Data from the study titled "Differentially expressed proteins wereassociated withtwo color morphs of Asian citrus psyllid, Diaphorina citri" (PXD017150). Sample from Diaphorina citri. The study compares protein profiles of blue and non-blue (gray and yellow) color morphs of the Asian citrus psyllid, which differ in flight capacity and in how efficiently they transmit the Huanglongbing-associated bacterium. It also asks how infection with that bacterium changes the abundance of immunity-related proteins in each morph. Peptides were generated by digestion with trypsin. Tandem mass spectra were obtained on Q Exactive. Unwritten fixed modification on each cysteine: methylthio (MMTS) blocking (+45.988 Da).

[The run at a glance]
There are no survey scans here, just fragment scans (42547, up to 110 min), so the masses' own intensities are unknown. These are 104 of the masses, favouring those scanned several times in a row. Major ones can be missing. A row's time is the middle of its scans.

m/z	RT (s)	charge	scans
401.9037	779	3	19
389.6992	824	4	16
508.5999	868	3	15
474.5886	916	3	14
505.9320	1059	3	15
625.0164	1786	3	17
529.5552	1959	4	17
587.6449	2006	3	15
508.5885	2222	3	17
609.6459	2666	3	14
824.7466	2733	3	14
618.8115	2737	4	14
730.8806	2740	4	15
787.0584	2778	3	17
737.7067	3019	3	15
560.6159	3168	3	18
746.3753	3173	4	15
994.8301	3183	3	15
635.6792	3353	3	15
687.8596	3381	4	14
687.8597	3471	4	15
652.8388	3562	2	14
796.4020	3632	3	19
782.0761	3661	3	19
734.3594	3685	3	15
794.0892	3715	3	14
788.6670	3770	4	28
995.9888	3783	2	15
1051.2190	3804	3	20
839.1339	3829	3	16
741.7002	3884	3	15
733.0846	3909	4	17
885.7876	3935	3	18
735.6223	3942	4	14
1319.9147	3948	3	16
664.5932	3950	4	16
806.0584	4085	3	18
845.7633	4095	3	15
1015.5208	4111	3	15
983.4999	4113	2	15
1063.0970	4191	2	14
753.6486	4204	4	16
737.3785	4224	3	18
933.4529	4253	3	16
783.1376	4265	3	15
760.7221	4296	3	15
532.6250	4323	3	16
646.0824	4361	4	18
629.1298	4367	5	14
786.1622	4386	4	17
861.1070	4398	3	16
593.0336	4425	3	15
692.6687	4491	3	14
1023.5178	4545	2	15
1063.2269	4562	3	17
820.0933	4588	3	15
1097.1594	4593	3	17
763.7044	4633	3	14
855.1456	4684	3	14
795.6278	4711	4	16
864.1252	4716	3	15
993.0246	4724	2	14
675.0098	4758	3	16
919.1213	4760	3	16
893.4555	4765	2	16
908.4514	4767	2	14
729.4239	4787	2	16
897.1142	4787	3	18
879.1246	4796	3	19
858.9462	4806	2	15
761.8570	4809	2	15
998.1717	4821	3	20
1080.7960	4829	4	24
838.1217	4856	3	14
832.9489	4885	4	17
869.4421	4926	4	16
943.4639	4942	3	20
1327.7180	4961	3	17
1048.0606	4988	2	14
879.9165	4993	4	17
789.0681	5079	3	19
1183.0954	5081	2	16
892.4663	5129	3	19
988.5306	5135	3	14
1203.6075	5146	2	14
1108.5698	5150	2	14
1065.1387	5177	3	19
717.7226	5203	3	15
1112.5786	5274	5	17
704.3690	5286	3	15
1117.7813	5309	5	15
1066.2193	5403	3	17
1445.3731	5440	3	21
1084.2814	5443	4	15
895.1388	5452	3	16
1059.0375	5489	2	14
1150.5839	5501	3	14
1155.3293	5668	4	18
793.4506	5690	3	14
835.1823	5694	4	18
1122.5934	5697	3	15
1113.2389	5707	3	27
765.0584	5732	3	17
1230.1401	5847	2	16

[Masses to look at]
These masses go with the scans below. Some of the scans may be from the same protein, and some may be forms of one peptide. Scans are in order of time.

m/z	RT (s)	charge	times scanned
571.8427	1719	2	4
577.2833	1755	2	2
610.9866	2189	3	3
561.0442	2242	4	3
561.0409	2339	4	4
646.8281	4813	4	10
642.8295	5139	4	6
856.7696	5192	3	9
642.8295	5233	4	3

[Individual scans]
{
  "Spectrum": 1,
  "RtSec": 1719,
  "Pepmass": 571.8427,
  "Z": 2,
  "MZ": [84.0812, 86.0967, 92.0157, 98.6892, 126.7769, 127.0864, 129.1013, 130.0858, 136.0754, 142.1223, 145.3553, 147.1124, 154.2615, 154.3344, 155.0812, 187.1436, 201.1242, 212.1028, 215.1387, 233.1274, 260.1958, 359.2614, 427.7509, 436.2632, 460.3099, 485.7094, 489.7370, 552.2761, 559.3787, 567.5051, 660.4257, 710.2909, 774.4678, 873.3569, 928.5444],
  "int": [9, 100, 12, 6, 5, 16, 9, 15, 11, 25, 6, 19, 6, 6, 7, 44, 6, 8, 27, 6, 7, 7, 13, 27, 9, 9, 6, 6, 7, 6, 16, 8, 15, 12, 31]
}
Explained peaks: 147.1124 y1, 260.1958 y2, 359.2614 y3, 460.3099 y4, 559.3787 y5, 660.4257 y6, 774.4678 y7, 436.2632 y8²⁺, 928.5444 y9, 215.1387 b2, 129.1013 y1-H2O, 130.0858 y1-NH3, 427.7509 y8-NH3²⁺, 187.1436 a2, 127.0864 int. GP-CO, 155.0812 int. GP, 201.1242 int. TV, 212.1028 int. PN, 84.0812 K-NH3 immonium, 86.0967 L/I immonium
Sequence: ITGPNTVTVIK
Chance of being right: 99%
Runners-up: none found

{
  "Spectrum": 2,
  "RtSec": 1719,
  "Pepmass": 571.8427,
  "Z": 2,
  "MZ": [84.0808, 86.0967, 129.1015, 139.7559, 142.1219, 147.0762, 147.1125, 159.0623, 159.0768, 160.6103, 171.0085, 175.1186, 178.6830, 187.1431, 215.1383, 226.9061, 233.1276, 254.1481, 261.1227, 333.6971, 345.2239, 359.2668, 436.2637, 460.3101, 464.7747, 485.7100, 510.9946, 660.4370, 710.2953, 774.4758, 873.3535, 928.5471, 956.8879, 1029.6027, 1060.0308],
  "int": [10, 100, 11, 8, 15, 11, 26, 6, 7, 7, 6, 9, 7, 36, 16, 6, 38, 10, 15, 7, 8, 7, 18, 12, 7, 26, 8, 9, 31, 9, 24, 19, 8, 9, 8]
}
The same precursor as scan 1 and at about the same time. Shared peaks include scan 1's b2, y1, y3, y4, y6, y7, y8²⁺ and y9.
Explained peaks: 147.1125 y1, 359.2668 y3, 460.3101 y4, 660.4370 y6, 774.4758 y7, 436.2637 y8²⁺, 928.5471 y9, 464.7747 y9²⁺, 1029.6027 y10, 215.1383 b2, 129.1015 y1-H2O, 254.1481 b3-H2O, 187.1431 a2, 159.0768 int. TG, 84.0808 K-NH3 immonium, 86.0967 L/I immonium
Sequence: ITGPNTVTVIK
Chance of being right: 99%
Runners-up: none found

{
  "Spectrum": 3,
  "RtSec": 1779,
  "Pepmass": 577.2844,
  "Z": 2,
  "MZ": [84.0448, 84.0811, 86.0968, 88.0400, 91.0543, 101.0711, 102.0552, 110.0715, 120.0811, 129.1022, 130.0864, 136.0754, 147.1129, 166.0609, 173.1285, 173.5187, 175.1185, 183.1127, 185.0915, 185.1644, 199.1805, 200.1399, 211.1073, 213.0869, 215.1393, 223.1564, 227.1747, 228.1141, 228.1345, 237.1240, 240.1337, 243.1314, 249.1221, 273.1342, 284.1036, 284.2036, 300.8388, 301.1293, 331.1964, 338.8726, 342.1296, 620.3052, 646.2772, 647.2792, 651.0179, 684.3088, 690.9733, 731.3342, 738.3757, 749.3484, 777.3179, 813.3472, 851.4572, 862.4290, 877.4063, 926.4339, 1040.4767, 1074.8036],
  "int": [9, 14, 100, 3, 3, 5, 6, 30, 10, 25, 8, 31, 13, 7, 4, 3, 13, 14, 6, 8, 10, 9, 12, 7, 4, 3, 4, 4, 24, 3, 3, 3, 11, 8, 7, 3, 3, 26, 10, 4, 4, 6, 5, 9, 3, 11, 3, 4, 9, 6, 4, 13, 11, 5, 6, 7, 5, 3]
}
Explained peaks: 147.1129 y1, 684.3088 y6, 813.3472 y7, 926.4339 y8, 1040.4767 y9, 228.1345 b2, 129.1022 y1-H2O, 130.0864 y1-NH3, 620.3052 y6-CH4SO, 749.3484 y7-CH4SO, 862.4290 y8-CH4SO, 211.1073 b2-NH3, 200.1399 a2, 84.0448 E-H2O immonium, 84.0811 K-NH3 immonium, 86.0968 L/I immonium, 102.0552 E immonium
Sequence: LNLETMM[+15.9949]GTK
Chance of being right: 50%
Runners-up: LNLETM[+15.9949]MGTK 45%

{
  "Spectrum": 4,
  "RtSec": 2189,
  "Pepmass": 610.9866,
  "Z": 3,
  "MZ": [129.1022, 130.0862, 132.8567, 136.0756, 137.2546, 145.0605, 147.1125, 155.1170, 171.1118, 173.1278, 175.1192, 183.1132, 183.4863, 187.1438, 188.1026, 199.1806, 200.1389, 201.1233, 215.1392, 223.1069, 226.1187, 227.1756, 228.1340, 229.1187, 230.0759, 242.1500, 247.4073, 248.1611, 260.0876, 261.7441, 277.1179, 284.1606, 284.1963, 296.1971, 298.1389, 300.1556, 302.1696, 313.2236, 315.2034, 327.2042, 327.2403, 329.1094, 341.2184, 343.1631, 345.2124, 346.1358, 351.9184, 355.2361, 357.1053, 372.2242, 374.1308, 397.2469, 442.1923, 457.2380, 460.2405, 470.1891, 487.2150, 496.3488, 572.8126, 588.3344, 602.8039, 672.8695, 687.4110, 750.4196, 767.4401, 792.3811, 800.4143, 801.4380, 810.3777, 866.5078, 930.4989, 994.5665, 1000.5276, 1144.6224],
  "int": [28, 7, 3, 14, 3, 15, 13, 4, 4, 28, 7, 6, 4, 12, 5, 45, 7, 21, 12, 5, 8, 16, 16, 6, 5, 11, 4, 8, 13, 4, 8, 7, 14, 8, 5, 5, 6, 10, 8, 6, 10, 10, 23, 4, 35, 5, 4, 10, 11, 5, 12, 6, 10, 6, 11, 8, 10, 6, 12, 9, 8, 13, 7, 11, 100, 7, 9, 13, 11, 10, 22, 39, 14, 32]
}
Explained peaks: 147.1125 y1, 248.1611 y2, 345.2124 y3, 460.2405 y4, 588.3344 y5, 687.4110 y6, 801.4380 y7, 930.4989 y8, 1144.6224 y10, 572.8126 y10²⁺, 672.8695 y12²⁺, 145.0605 b2, 260.0876 b3, 374.1308 b4, 487.2150 b5, 129.1022 y1-H2O, 130.0862 y1-NH3, 327.2042 y3-H2O, 457.2380 y8-NH3²⁺, 357.1053 b4-NH3, 470.1891 b5-NH3, 346.1358 a4, 284.1606 int. TVT-H2O, 302.1696 int. TVT, 343.1631 int. DNI
Sequence: SGDNITVTIENVKDPTK
Chance of being right: 99%
Runners-up: none found

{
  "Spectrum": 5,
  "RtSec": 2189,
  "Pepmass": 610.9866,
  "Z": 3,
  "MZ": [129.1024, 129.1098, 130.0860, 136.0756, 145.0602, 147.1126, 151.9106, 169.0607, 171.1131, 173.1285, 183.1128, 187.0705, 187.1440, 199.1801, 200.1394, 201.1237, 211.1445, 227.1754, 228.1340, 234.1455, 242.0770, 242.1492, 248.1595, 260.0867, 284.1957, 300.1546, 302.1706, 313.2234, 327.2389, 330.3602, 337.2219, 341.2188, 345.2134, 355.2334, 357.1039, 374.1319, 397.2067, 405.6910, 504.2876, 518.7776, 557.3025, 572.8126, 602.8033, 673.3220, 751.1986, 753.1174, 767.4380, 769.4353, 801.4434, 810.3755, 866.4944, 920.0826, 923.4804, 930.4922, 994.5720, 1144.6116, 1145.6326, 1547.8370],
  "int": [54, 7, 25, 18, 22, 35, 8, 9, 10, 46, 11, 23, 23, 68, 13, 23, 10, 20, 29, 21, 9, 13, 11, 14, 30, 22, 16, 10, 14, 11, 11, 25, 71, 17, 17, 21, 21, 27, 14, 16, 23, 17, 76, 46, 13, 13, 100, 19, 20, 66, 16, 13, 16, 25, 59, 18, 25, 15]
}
Same precursor as scan 4 and at about the same time. Shared peaks include scan 4's b4, y1, y2, y3, y7, y8, y10 and y10²⁺.
Explained peaks: 147.1126 y1, 248.1595 y2, 345.2134 y3, 801.4434 y7, 930.4922 y8, 1144.6116 y10, 572.8126 y10²⁺, 145.0602 b2, 260.0867 b3, 374.1319 b4, 129.1024 y1-H2O, 130.0860 y1-NH3, 242.0770 b3-H2O, 357.1039 b4-NH3, 302.1706 int. TVT
Sequence: SGDNITVTIENVKDPTK
Chance of being right: 99%
Runners-up: none found
Looks chimeric with: EGLIHFEYSK [z=2] - 187.0705 b2, 234.1455 y2, 300.1546 b3, 397.2067 y3, 673.3220 y5, 810.3755 y6

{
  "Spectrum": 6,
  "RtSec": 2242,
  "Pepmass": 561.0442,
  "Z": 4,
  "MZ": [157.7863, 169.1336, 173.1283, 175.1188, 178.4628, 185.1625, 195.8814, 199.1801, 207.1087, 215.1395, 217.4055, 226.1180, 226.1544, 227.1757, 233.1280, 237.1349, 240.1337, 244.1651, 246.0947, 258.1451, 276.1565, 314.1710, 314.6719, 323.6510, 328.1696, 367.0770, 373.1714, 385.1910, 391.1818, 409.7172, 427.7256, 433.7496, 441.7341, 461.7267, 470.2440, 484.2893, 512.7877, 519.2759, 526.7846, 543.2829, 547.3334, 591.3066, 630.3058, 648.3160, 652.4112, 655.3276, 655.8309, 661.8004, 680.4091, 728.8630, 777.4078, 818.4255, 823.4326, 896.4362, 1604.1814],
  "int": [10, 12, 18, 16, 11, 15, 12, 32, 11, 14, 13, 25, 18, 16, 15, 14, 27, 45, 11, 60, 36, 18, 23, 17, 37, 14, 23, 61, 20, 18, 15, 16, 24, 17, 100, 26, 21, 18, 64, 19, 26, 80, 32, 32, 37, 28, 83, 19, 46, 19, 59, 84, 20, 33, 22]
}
Explained peaks: 276.1565 y2, 391.1818 y3, 519.2759 y4, 648.3160 y5, 818.4255 y7, 409.7172 y7²⁺, 655.3276 b5, 328.1696 b5²⁺, 385.1910 b6²⁺, 441.7341 b7²⁺, 470.2440 b8²⁺, 526.7846 b9²⁺, 591.3066 b10²⁺, 655.8309 b11²⁺, 258.1451 y2-H2O, 373.1714 y3-H2O, 630.3058 y5-H2O, 237.1349 b2-NH3, 461.7267 b8-NH3²⁺
Sequence: RPYTHNLGLEEIGIEKDEK
Chance of being right: 99%
Runners-up: none found

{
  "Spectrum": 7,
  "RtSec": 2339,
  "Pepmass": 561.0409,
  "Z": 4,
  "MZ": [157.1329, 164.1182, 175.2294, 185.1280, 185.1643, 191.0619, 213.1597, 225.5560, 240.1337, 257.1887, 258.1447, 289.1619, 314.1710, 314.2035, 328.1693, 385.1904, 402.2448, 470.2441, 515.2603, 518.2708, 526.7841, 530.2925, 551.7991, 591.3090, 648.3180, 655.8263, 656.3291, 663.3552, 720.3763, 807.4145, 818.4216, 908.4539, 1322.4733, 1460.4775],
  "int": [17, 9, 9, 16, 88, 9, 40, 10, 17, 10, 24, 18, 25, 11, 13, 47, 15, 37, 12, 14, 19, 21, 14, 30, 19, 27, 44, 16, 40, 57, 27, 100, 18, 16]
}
The same precursor as scan 6, but 2 min later. Recurring here: that scan's b5²⁺, b6²⁺, b8²⁺, b9²⁺, b10²⁺, b11²⁺, y5 and y7.
Explained peaks: 648.3180 y5, 818.4216 y7, 518.2708 b4, 328.1693 b5²⁺, 385.1904 b6²⁺, 470.2441 b8²⁺, 526.7841 b9²⁺, 591.3090 b10²⁺, 655.8263 b11²⁺, 258.1447 y2-H2O
Sequence: RPYTHNLGLEEIGIEKDEK
Chance of being right: 90%
Runners-up: none found
Looks chimeric with: VLTSGFNLGGR [z=2] - 213.1597 b2, 289.1619 y3, 402.2448 y4, 663.3552 y6, 720.3763 y7, 807.4145 y8, 908.4539 y9

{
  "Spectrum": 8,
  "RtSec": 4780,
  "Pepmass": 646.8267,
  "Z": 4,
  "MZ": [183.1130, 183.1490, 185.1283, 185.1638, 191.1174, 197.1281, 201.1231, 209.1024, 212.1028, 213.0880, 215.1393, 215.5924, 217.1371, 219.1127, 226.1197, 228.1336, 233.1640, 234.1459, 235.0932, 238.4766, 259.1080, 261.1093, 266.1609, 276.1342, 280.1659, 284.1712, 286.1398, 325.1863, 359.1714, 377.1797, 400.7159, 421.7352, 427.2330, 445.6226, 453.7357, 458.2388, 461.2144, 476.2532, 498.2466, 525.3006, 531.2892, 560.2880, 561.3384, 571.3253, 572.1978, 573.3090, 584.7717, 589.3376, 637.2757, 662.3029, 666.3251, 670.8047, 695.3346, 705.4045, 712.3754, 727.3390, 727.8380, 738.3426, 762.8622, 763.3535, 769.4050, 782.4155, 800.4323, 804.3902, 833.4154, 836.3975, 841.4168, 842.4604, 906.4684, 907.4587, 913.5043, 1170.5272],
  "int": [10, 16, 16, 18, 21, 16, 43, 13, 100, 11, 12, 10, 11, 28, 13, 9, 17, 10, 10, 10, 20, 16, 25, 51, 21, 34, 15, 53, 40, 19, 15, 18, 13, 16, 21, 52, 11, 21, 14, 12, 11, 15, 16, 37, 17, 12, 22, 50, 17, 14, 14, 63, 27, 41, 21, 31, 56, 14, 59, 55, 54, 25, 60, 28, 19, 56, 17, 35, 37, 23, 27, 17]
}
Explained peaks: 284.1712 y2, 712.3754 y6, 769.4050 y7, 906.4684 y8, 453.7357 y8²⁺, 584.7717 y10²⁺, 670.8047 y12²⁺, 727.3390 y13²⁺, 762.8622 y14²⁺, 836.3975 y15²⁺, 276.1342 b2, 377.1797 b3, 476.2532 b4, 589.3376 b5, 800.4323 b7, 913.5043 b8, 266.1609 y2-H2O, 705.4045 y7-CH4SO, 842.4604 y8-CH4SO, 421.7352 y8-CH4SO²⁺, 259.1080 b2-NH3, 359.1714 b3-H2O, 458.2388 b4-H2O, 571.3253 b5-H2O, 782.4155 b7-H2O, 561.3384 a5, 183.1130 int. TV-H2O, 185.1283 int. AI, 191.1174 int. FA-CO, 201.1231 int. TV, 209.1024 int. AH, 212.1028 int. PN, 219.1127 int. FA, 228.1336 int. NI, 286.1398 int. IGD, 325.1863 int. IPN
Sequence: FQTVIPNIFAIGDCIHGPM[+15.9949]LAHK
Chance of being right: 99%
Runners-up: none found

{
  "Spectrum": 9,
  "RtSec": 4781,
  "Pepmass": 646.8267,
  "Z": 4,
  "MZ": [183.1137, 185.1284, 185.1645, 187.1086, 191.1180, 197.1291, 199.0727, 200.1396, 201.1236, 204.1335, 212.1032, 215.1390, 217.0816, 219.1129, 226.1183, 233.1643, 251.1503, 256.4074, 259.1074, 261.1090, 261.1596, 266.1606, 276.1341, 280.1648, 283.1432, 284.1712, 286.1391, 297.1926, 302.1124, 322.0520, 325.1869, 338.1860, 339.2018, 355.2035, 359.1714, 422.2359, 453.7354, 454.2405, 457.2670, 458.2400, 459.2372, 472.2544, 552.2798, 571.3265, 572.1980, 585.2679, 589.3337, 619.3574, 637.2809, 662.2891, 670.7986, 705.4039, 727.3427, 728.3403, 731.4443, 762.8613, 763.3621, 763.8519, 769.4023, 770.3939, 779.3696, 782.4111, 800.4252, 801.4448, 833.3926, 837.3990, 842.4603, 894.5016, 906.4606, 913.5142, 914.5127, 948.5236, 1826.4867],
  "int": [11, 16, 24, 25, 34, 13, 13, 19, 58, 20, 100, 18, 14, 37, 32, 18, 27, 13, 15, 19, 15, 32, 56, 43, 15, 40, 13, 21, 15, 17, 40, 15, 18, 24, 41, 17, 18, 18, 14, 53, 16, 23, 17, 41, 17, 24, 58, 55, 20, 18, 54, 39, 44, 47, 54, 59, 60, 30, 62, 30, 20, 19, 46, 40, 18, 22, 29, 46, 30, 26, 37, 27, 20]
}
The same precursor as scan 8 and at about the same time. The peaks in common include that scan's b8, y2, y7, y8, y8²⁺, y12²⁺, y13²⁺ and y14²⁺.
Explained peaks: 284.1712 y2, 769.4023 y7, 906.4606 y8, 453.7354 y8²⁺, 670.7986 y12²⁺, 727.3427 y13²⁺, 762.8613 y14²⁺, 770.3939 y21³⁺, 276.1341 b2, 589.3337 b5, 800.4252 b7, 913.5142 b8, 266.1606 y2-H2O, 338.1860 y3-NH3, 705.4039 y7-CH4SO, 842.4603 y8-CH4SO, 662.2891 y12-NH3²⁺, 259.1074 b2-NH3, 359.1714 b3-H2O, 458.2400 b4-H2O, 571.3265 b5-H2O, 286.1391 int. IGD, 322.0520 int. GDC, 325.1869 int. IPN, 472.2544 int. PNIF, 454.2405 y8²⁺ iso1, 763.3621 y14²⁺ iso1
Sequence: FQTVIPNIFAIGDCIHGPM[+15.9949]LAHK
Chance of being right: 99%
Runners-up: none found

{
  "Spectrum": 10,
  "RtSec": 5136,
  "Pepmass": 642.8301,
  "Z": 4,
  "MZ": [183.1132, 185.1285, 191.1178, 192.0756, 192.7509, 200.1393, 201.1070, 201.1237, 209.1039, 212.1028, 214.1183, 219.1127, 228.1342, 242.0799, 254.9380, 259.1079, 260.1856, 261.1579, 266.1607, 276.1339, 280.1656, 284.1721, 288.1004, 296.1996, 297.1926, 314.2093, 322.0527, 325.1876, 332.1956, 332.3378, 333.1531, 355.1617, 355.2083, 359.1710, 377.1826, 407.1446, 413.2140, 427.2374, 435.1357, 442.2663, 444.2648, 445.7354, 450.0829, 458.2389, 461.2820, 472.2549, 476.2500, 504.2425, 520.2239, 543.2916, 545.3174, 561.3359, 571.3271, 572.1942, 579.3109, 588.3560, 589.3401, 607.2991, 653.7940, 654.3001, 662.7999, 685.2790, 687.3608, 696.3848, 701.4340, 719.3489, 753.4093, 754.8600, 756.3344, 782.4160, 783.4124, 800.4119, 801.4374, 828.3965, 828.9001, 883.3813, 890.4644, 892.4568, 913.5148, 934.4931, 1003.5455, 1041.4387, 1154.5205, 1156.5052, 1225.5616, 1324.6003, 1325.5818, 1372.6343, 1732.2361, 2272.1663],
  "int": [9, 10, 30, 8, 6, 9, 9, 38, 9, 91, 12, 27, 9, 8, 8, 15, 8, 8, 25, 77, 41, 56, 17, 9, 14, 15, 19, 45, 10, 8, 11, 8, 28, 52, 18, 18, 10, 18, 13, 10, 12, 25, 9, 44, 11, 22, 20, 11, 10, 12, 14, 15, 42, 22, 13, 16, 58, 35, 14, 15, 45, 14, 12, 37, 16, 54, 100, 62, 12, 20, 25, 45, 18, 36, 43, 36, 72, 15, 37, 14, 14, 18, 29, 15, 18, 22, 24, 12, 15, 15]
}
Relative to scan 8, this peptide measures about 15.99 Da lighter. The peaks in common include that scan's b2, b3, b4, b5, b8 and y2. Shifted by that mass, divided by the ion's charge: scan 8's y6 to 696.3848, y7 to 753.4093, y8 to 890.4644, y8²⁺ to 445.7354, y12²⁺ to 662.7999.
Explained peaks: 284.1721 y2, 355.2083 y3, 696.3848 y6, 753.4093 y7, 890.4644 y8, 445.7354 y8²⁺, 1003.5455 y9, 1324.6003 y12, 662.7999 y12²⁺, 719.3489 y13²⁺, 754.8600 y14²⁺, 828.3965 y15²⁺, 276.1339 b2, 377.1826 b3, 476.2500 b4, 589.3401 b5, 913.5148 b8, 266.1607 y2-H2O, 653.7940 y12-H2O²⁺, 259.1079 b2-NH3, 359.1710 b3-H2O, 458.2389 b4-H2O, 571.3271 b5-H2O, 782.4160 b7-H2O, 783.4124 b7-NH3, 561.3359 a5, 183.1132 int. TV-H2O, 185.1285 int. AI, 191.1178 int. FA-CO, 200.1393 int. NI-CO, 201.1237 int. TV, 209.1039 int. AH, 212.1028 int. PN, 219.1127 int. FA, 228.1342 int. NI, 261.1579 int. IF, 314.2093 int. TVI, 322.0527 int. GDC, 325.1876 int. IPN, 332.1956 int. IFA, 435.1357 int. IGDC, 442.2663 int. QTVI, 472.2549 int. PNIF, 543.2916 int. PNIFA, 654.3001 y12-H2O²⁺ iso1, 828.9001 y15²⁺ iso1
Sequence: FQTVIPNIFAIGDCIHGPMLAHK
Chance of being right: 99%
Runners-up: none found

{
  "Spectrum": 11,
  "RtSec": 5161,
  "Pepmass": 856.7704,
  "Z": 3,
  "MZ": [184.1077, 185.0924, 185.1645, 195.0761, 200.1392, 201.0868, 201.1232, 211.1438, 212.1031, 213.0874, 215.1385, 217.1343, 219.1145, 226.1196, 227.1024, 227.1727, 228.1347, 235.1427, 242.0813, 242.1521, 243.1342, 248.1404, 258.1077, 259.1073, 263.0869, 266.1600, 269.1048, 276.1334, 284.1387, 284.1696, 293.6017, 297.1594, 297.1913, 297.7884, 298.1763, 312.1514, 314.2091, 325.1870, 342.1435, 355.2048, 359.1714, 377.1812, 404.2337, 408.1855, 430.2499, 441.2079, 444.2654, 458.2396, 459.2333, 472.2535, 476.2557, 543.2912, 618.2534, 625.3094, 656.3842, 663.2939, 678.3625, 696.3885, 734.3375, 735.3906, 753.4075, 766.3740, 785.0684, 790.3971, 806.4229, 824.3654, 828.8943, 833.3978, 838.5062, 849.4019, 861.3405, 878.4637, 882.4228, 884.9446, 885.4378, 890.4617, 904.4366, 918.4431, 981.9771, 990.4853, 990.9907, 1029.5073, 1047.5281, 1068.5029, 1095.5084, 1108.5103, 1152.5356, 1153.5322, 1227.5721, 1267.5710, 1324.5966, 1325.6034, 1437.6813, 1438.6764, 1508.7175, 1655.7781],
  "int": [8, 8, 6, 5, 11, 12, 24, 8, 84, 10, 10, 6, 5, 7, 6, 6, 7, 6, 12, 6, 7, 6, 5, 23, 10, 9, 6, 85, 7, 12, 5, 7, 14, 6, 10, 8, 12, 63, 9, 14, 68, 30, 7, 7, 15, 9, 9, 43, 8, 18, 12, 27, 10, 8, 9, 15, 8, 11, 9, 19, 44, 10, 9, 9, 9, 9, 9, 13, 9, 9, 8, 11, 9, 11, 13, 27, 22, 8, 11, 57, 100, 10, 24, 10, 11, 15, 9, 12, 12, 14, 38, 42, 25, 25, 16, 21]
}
Same neutral mass as scan 10, at another charge and at about the same time. Shared peaks include that scan's b3, b4, y2, y3, y6, y7, y8 and y12.
Explained peaks: 284.1696 y2, 355.2048 y3, 696.3885 y6, 753.4075 y7, 890.4617 y8, 1152.5356 y10, 1267.5710 y11, 1324.5966 y12, 1437.6813 y13, 1508.7175 y14, 1655.7781 y15, 884.9446 y16²⁺, 990.4853 y18²⁺, 276.1334 b2, 377.1812 b3, 476.2557 b4, 266.1600 y2-H2O, 981.9771 y18-NH3²⁺, 259.1073 b2-NH3, 359.1714 b3-H2O, 458.2396 b4-H2O, 248.1404 a2, 314.2091 int. TVI, 325.1870 int. IPN, 472.2535 int. PNIF, 543.2912 int. PNIFA, 990.9907 y18²⁺ iso1, 1153.5322 y10 iso1, 1325.6034 y12 iso1, 1438.6764 y13 iso1
Sequence: FQTVIPNIFAIGDCIHGPMLAHK
Chance of being right: 99%
Runners-up: none found

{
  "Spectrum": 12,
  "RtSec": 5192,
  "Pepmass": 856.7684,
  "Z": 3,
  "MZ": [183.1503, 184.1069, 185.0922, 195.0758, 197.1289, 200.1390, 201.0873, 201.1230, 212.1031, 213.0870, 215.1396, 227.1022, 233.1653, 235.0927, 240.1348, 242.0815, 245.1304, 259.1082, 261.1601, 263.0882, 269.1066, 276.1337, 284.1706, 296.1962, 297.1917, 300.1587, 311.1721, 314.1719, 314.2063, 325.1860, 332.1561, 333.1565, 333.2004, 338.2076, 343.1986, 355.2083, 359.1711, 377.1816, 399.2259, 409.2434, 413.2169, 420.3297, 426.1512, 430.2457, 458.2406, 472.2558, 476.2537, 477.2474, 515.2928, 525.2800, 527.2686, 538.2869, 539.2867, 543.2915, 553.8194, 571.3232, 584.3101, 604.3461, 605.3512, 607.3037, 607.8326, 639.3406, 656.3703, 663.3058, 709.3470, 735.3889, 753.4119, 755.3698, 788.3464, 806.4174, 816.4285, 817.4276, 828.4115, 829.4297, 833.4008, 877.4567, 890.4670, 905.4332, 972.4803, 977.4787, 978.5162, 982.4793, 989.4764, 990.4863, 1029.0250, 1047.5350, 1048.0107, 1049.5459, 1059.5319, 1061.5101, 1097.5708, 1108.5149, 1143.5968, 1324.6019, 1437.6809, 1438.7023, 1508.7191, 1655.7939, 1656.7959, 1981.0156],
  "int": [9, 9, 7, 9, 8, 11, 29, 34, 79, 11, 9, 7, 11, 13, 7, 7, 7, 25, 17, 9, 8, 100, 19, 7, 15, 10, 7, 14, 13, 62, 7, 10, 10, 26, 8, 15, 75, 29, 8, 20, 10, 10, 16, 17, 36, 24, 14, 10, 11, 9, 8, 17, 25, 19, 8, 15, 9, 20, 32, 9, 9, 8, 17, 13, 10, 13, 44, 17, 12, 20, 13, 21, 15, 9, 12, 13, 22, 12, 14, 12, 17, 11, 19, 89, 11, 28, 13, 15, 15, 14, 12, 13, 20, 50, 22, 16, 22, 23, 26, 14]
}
Same precursor as scan 11. Shared peaks include that scan's y3, y7, y8, y12, y13, y14, y15 and y18²⁺.
Explained peaks: 284.1706 y2, 355.2083 y3, 753.4119 y7, 890.4670 y8, 1324.6019 y12, 1437.6809 y13, 1508.7191 y14, 1655.7939 y15, 990.4863 y18²⁺, 276.1337 b2, 377.1816 b3, 476.2537 b4, 259.1082 b2-NH3, 359.1711 b3-H2O, 458.2406 b4-H2O, 571.3232 b5-H2O, 296.1962 int. TVI-H2O, 314.2063 int. TVI, 325.1860 int. IPN, 472.2558 int. PNIF, 543.2915 int. PNIFA, 1656.7959 y15 iso1
Sequence: FQTVIPNIFAIGDCIHGPMLAHK
Chance of being right: 99%
Runners-up: none found

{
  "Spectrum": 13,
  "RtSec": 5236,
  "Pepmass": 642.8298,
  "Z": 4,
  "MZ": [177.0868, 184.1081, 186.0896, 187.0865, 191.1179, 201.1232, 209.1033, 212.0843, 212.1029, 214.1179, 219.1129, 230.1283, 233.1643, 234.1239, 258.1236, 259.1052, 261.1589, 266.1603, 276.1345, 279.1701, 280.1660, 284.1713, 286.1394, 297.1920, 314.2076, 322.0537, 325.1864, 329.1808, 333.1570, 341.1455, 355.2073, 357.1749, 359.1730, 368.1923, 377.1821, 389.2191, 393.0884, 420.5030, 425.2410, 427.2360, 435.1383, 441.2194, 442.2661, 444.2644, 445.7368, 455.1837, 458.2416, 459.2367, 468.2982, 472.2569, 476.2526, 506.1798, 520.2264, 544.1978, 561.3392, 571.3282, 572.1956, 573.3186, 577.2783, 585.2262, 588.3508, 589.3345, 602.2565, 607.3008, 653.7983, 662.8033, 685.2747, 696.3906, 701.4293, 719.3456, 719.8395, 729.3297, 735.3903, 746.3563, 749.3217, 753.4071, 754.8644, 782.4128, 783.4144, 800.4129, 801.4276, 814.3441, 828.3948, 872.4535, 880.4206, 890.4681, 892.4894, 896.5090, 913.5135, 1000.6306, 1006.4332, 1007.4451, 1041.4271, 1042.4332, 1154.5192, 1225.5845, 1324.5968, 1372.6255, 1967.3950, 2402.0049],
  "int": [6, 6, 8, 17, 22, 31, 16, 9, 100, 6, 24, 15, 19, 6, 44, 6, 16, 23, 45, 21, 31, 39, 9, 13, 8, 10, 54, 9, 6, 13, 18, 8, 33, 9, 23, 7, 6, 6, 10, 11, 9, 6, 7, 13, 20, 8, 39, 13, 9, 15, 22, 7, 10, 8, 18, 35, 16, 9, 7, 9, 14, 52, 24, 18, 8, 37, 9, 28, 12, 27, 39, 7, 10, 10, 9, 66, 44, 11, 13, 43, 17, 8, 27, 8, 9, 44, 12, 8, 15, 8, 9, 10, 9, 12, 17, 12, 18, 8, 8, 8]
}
Same neutral mass as scan 11, at another charge. Recurring here: that scan's b3, b4, y2, y3, y6, y7, y8 and y12.
Explained peaks: 284.1713 y2, 355.2073 y3, 468.2982 y4, 696.3906 y6, 753.4071 y7, 890.4681 y8, 445.7368 y8²⁺, 1324.5968 y12, 662.8033 y12²⁺, 719.3456 y13²⁺, 754.8644 y14²⁺, 828.3948 y15²⁺, 276.1345 b2, 377.1821 b3, 476.2526 b4, 589.3345 b5, 913.5135 b8, 266.1603 y2-H2O, 653.7983 y12-H2O²⁺, 746.3563 y14-NH3²⁺, 258.1236 b2-H2O, 259.1052 b2-NH3, 359.1730 b3-H2O, 458.2416 b4-H2O, 571.3282 b5-H2O, 782.4128 b7-H2O, 561.3392 a5, 184.1081 int. PN-CO, 191.1179 int. FA-CO, 201.1232 int. TV, 209.1033 int. AH, 212.1029 int. PN, 219.1129 int. FA, 233.1643 int. IF-CO, 261.1589 int. IF, 286.1394 int. IGD, 314.2076 int. TVI, 322.0537 int. GDC, 325.1864 int. IPN, 329.1808 int. QTV, 357.1749 int. AIGD, 389.2191 int. FAIG, 435.1383 int. IGDC, 442.2661 int. QTVI, 472.2569 int. PNIF
Sequence: FQTVIPNIFAIGDCIHGPMLAHK
Chance of being right: 99%
Runners-up: none found

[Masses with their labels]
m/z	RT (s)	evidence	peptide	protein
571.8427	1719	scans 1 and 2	ITGPNTVTVIK	dihydrolipoyl dehydrogenase (A0A3Q0IP13)
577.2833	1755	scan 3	LNLETMM[+15.9949]GTK (site uncertain)	dihydrolipoyl dehydrogenase (A0A3Q0IP13)
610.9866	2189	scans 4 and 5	SGDNITVTIENVKDPTK	dihydrolipoyl dehydrogenase (A0A3Q0IP13)
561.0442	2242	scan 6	RPYTHNLGLEEIGIEKDEK	dihydrolipoyl dehydrogenase (A0A3Q0IP13)
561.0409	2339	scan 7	RPYTHNLGLEEIGIEKDEK	dihydrolipoyl dehydrogenase (A0A3Q0IP13)
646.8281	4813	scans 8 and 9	FQTVIPNIFAIGDCIHGPM[+15.9949]LAHK	dihydrolipoyl dehydrogenase (A0A3Q0IP13)
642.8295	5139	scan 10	FQTVIPNIFAIGDCIHGPMLAHK	dihydrolipoyl dehydrogenase (A0A3Q0IP13)
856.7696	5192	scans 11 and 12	FQTVIPNIFAIGDCIHGPMLAHK	dihydrolipoyl dehydrogenase (A0A3Q0IP13)
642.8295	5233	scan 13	FQTVIPNIFAIGDCIHGPMLAHK	dihydrolipoyl dehydrogenase (A0A3Q0IP13)

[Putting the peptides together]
- Scans 1, 2, 3, 4, 5, 6, 7, 8, 9, 10, 11, 12 and 13: 5 peptides of dihydrolipoyl dehydrogenase (LOC103525038, A0A3Q0IP13). These scans cover residues 108-117, 485-495, 614-630, 646-664 and 673-695 of its 752 residues.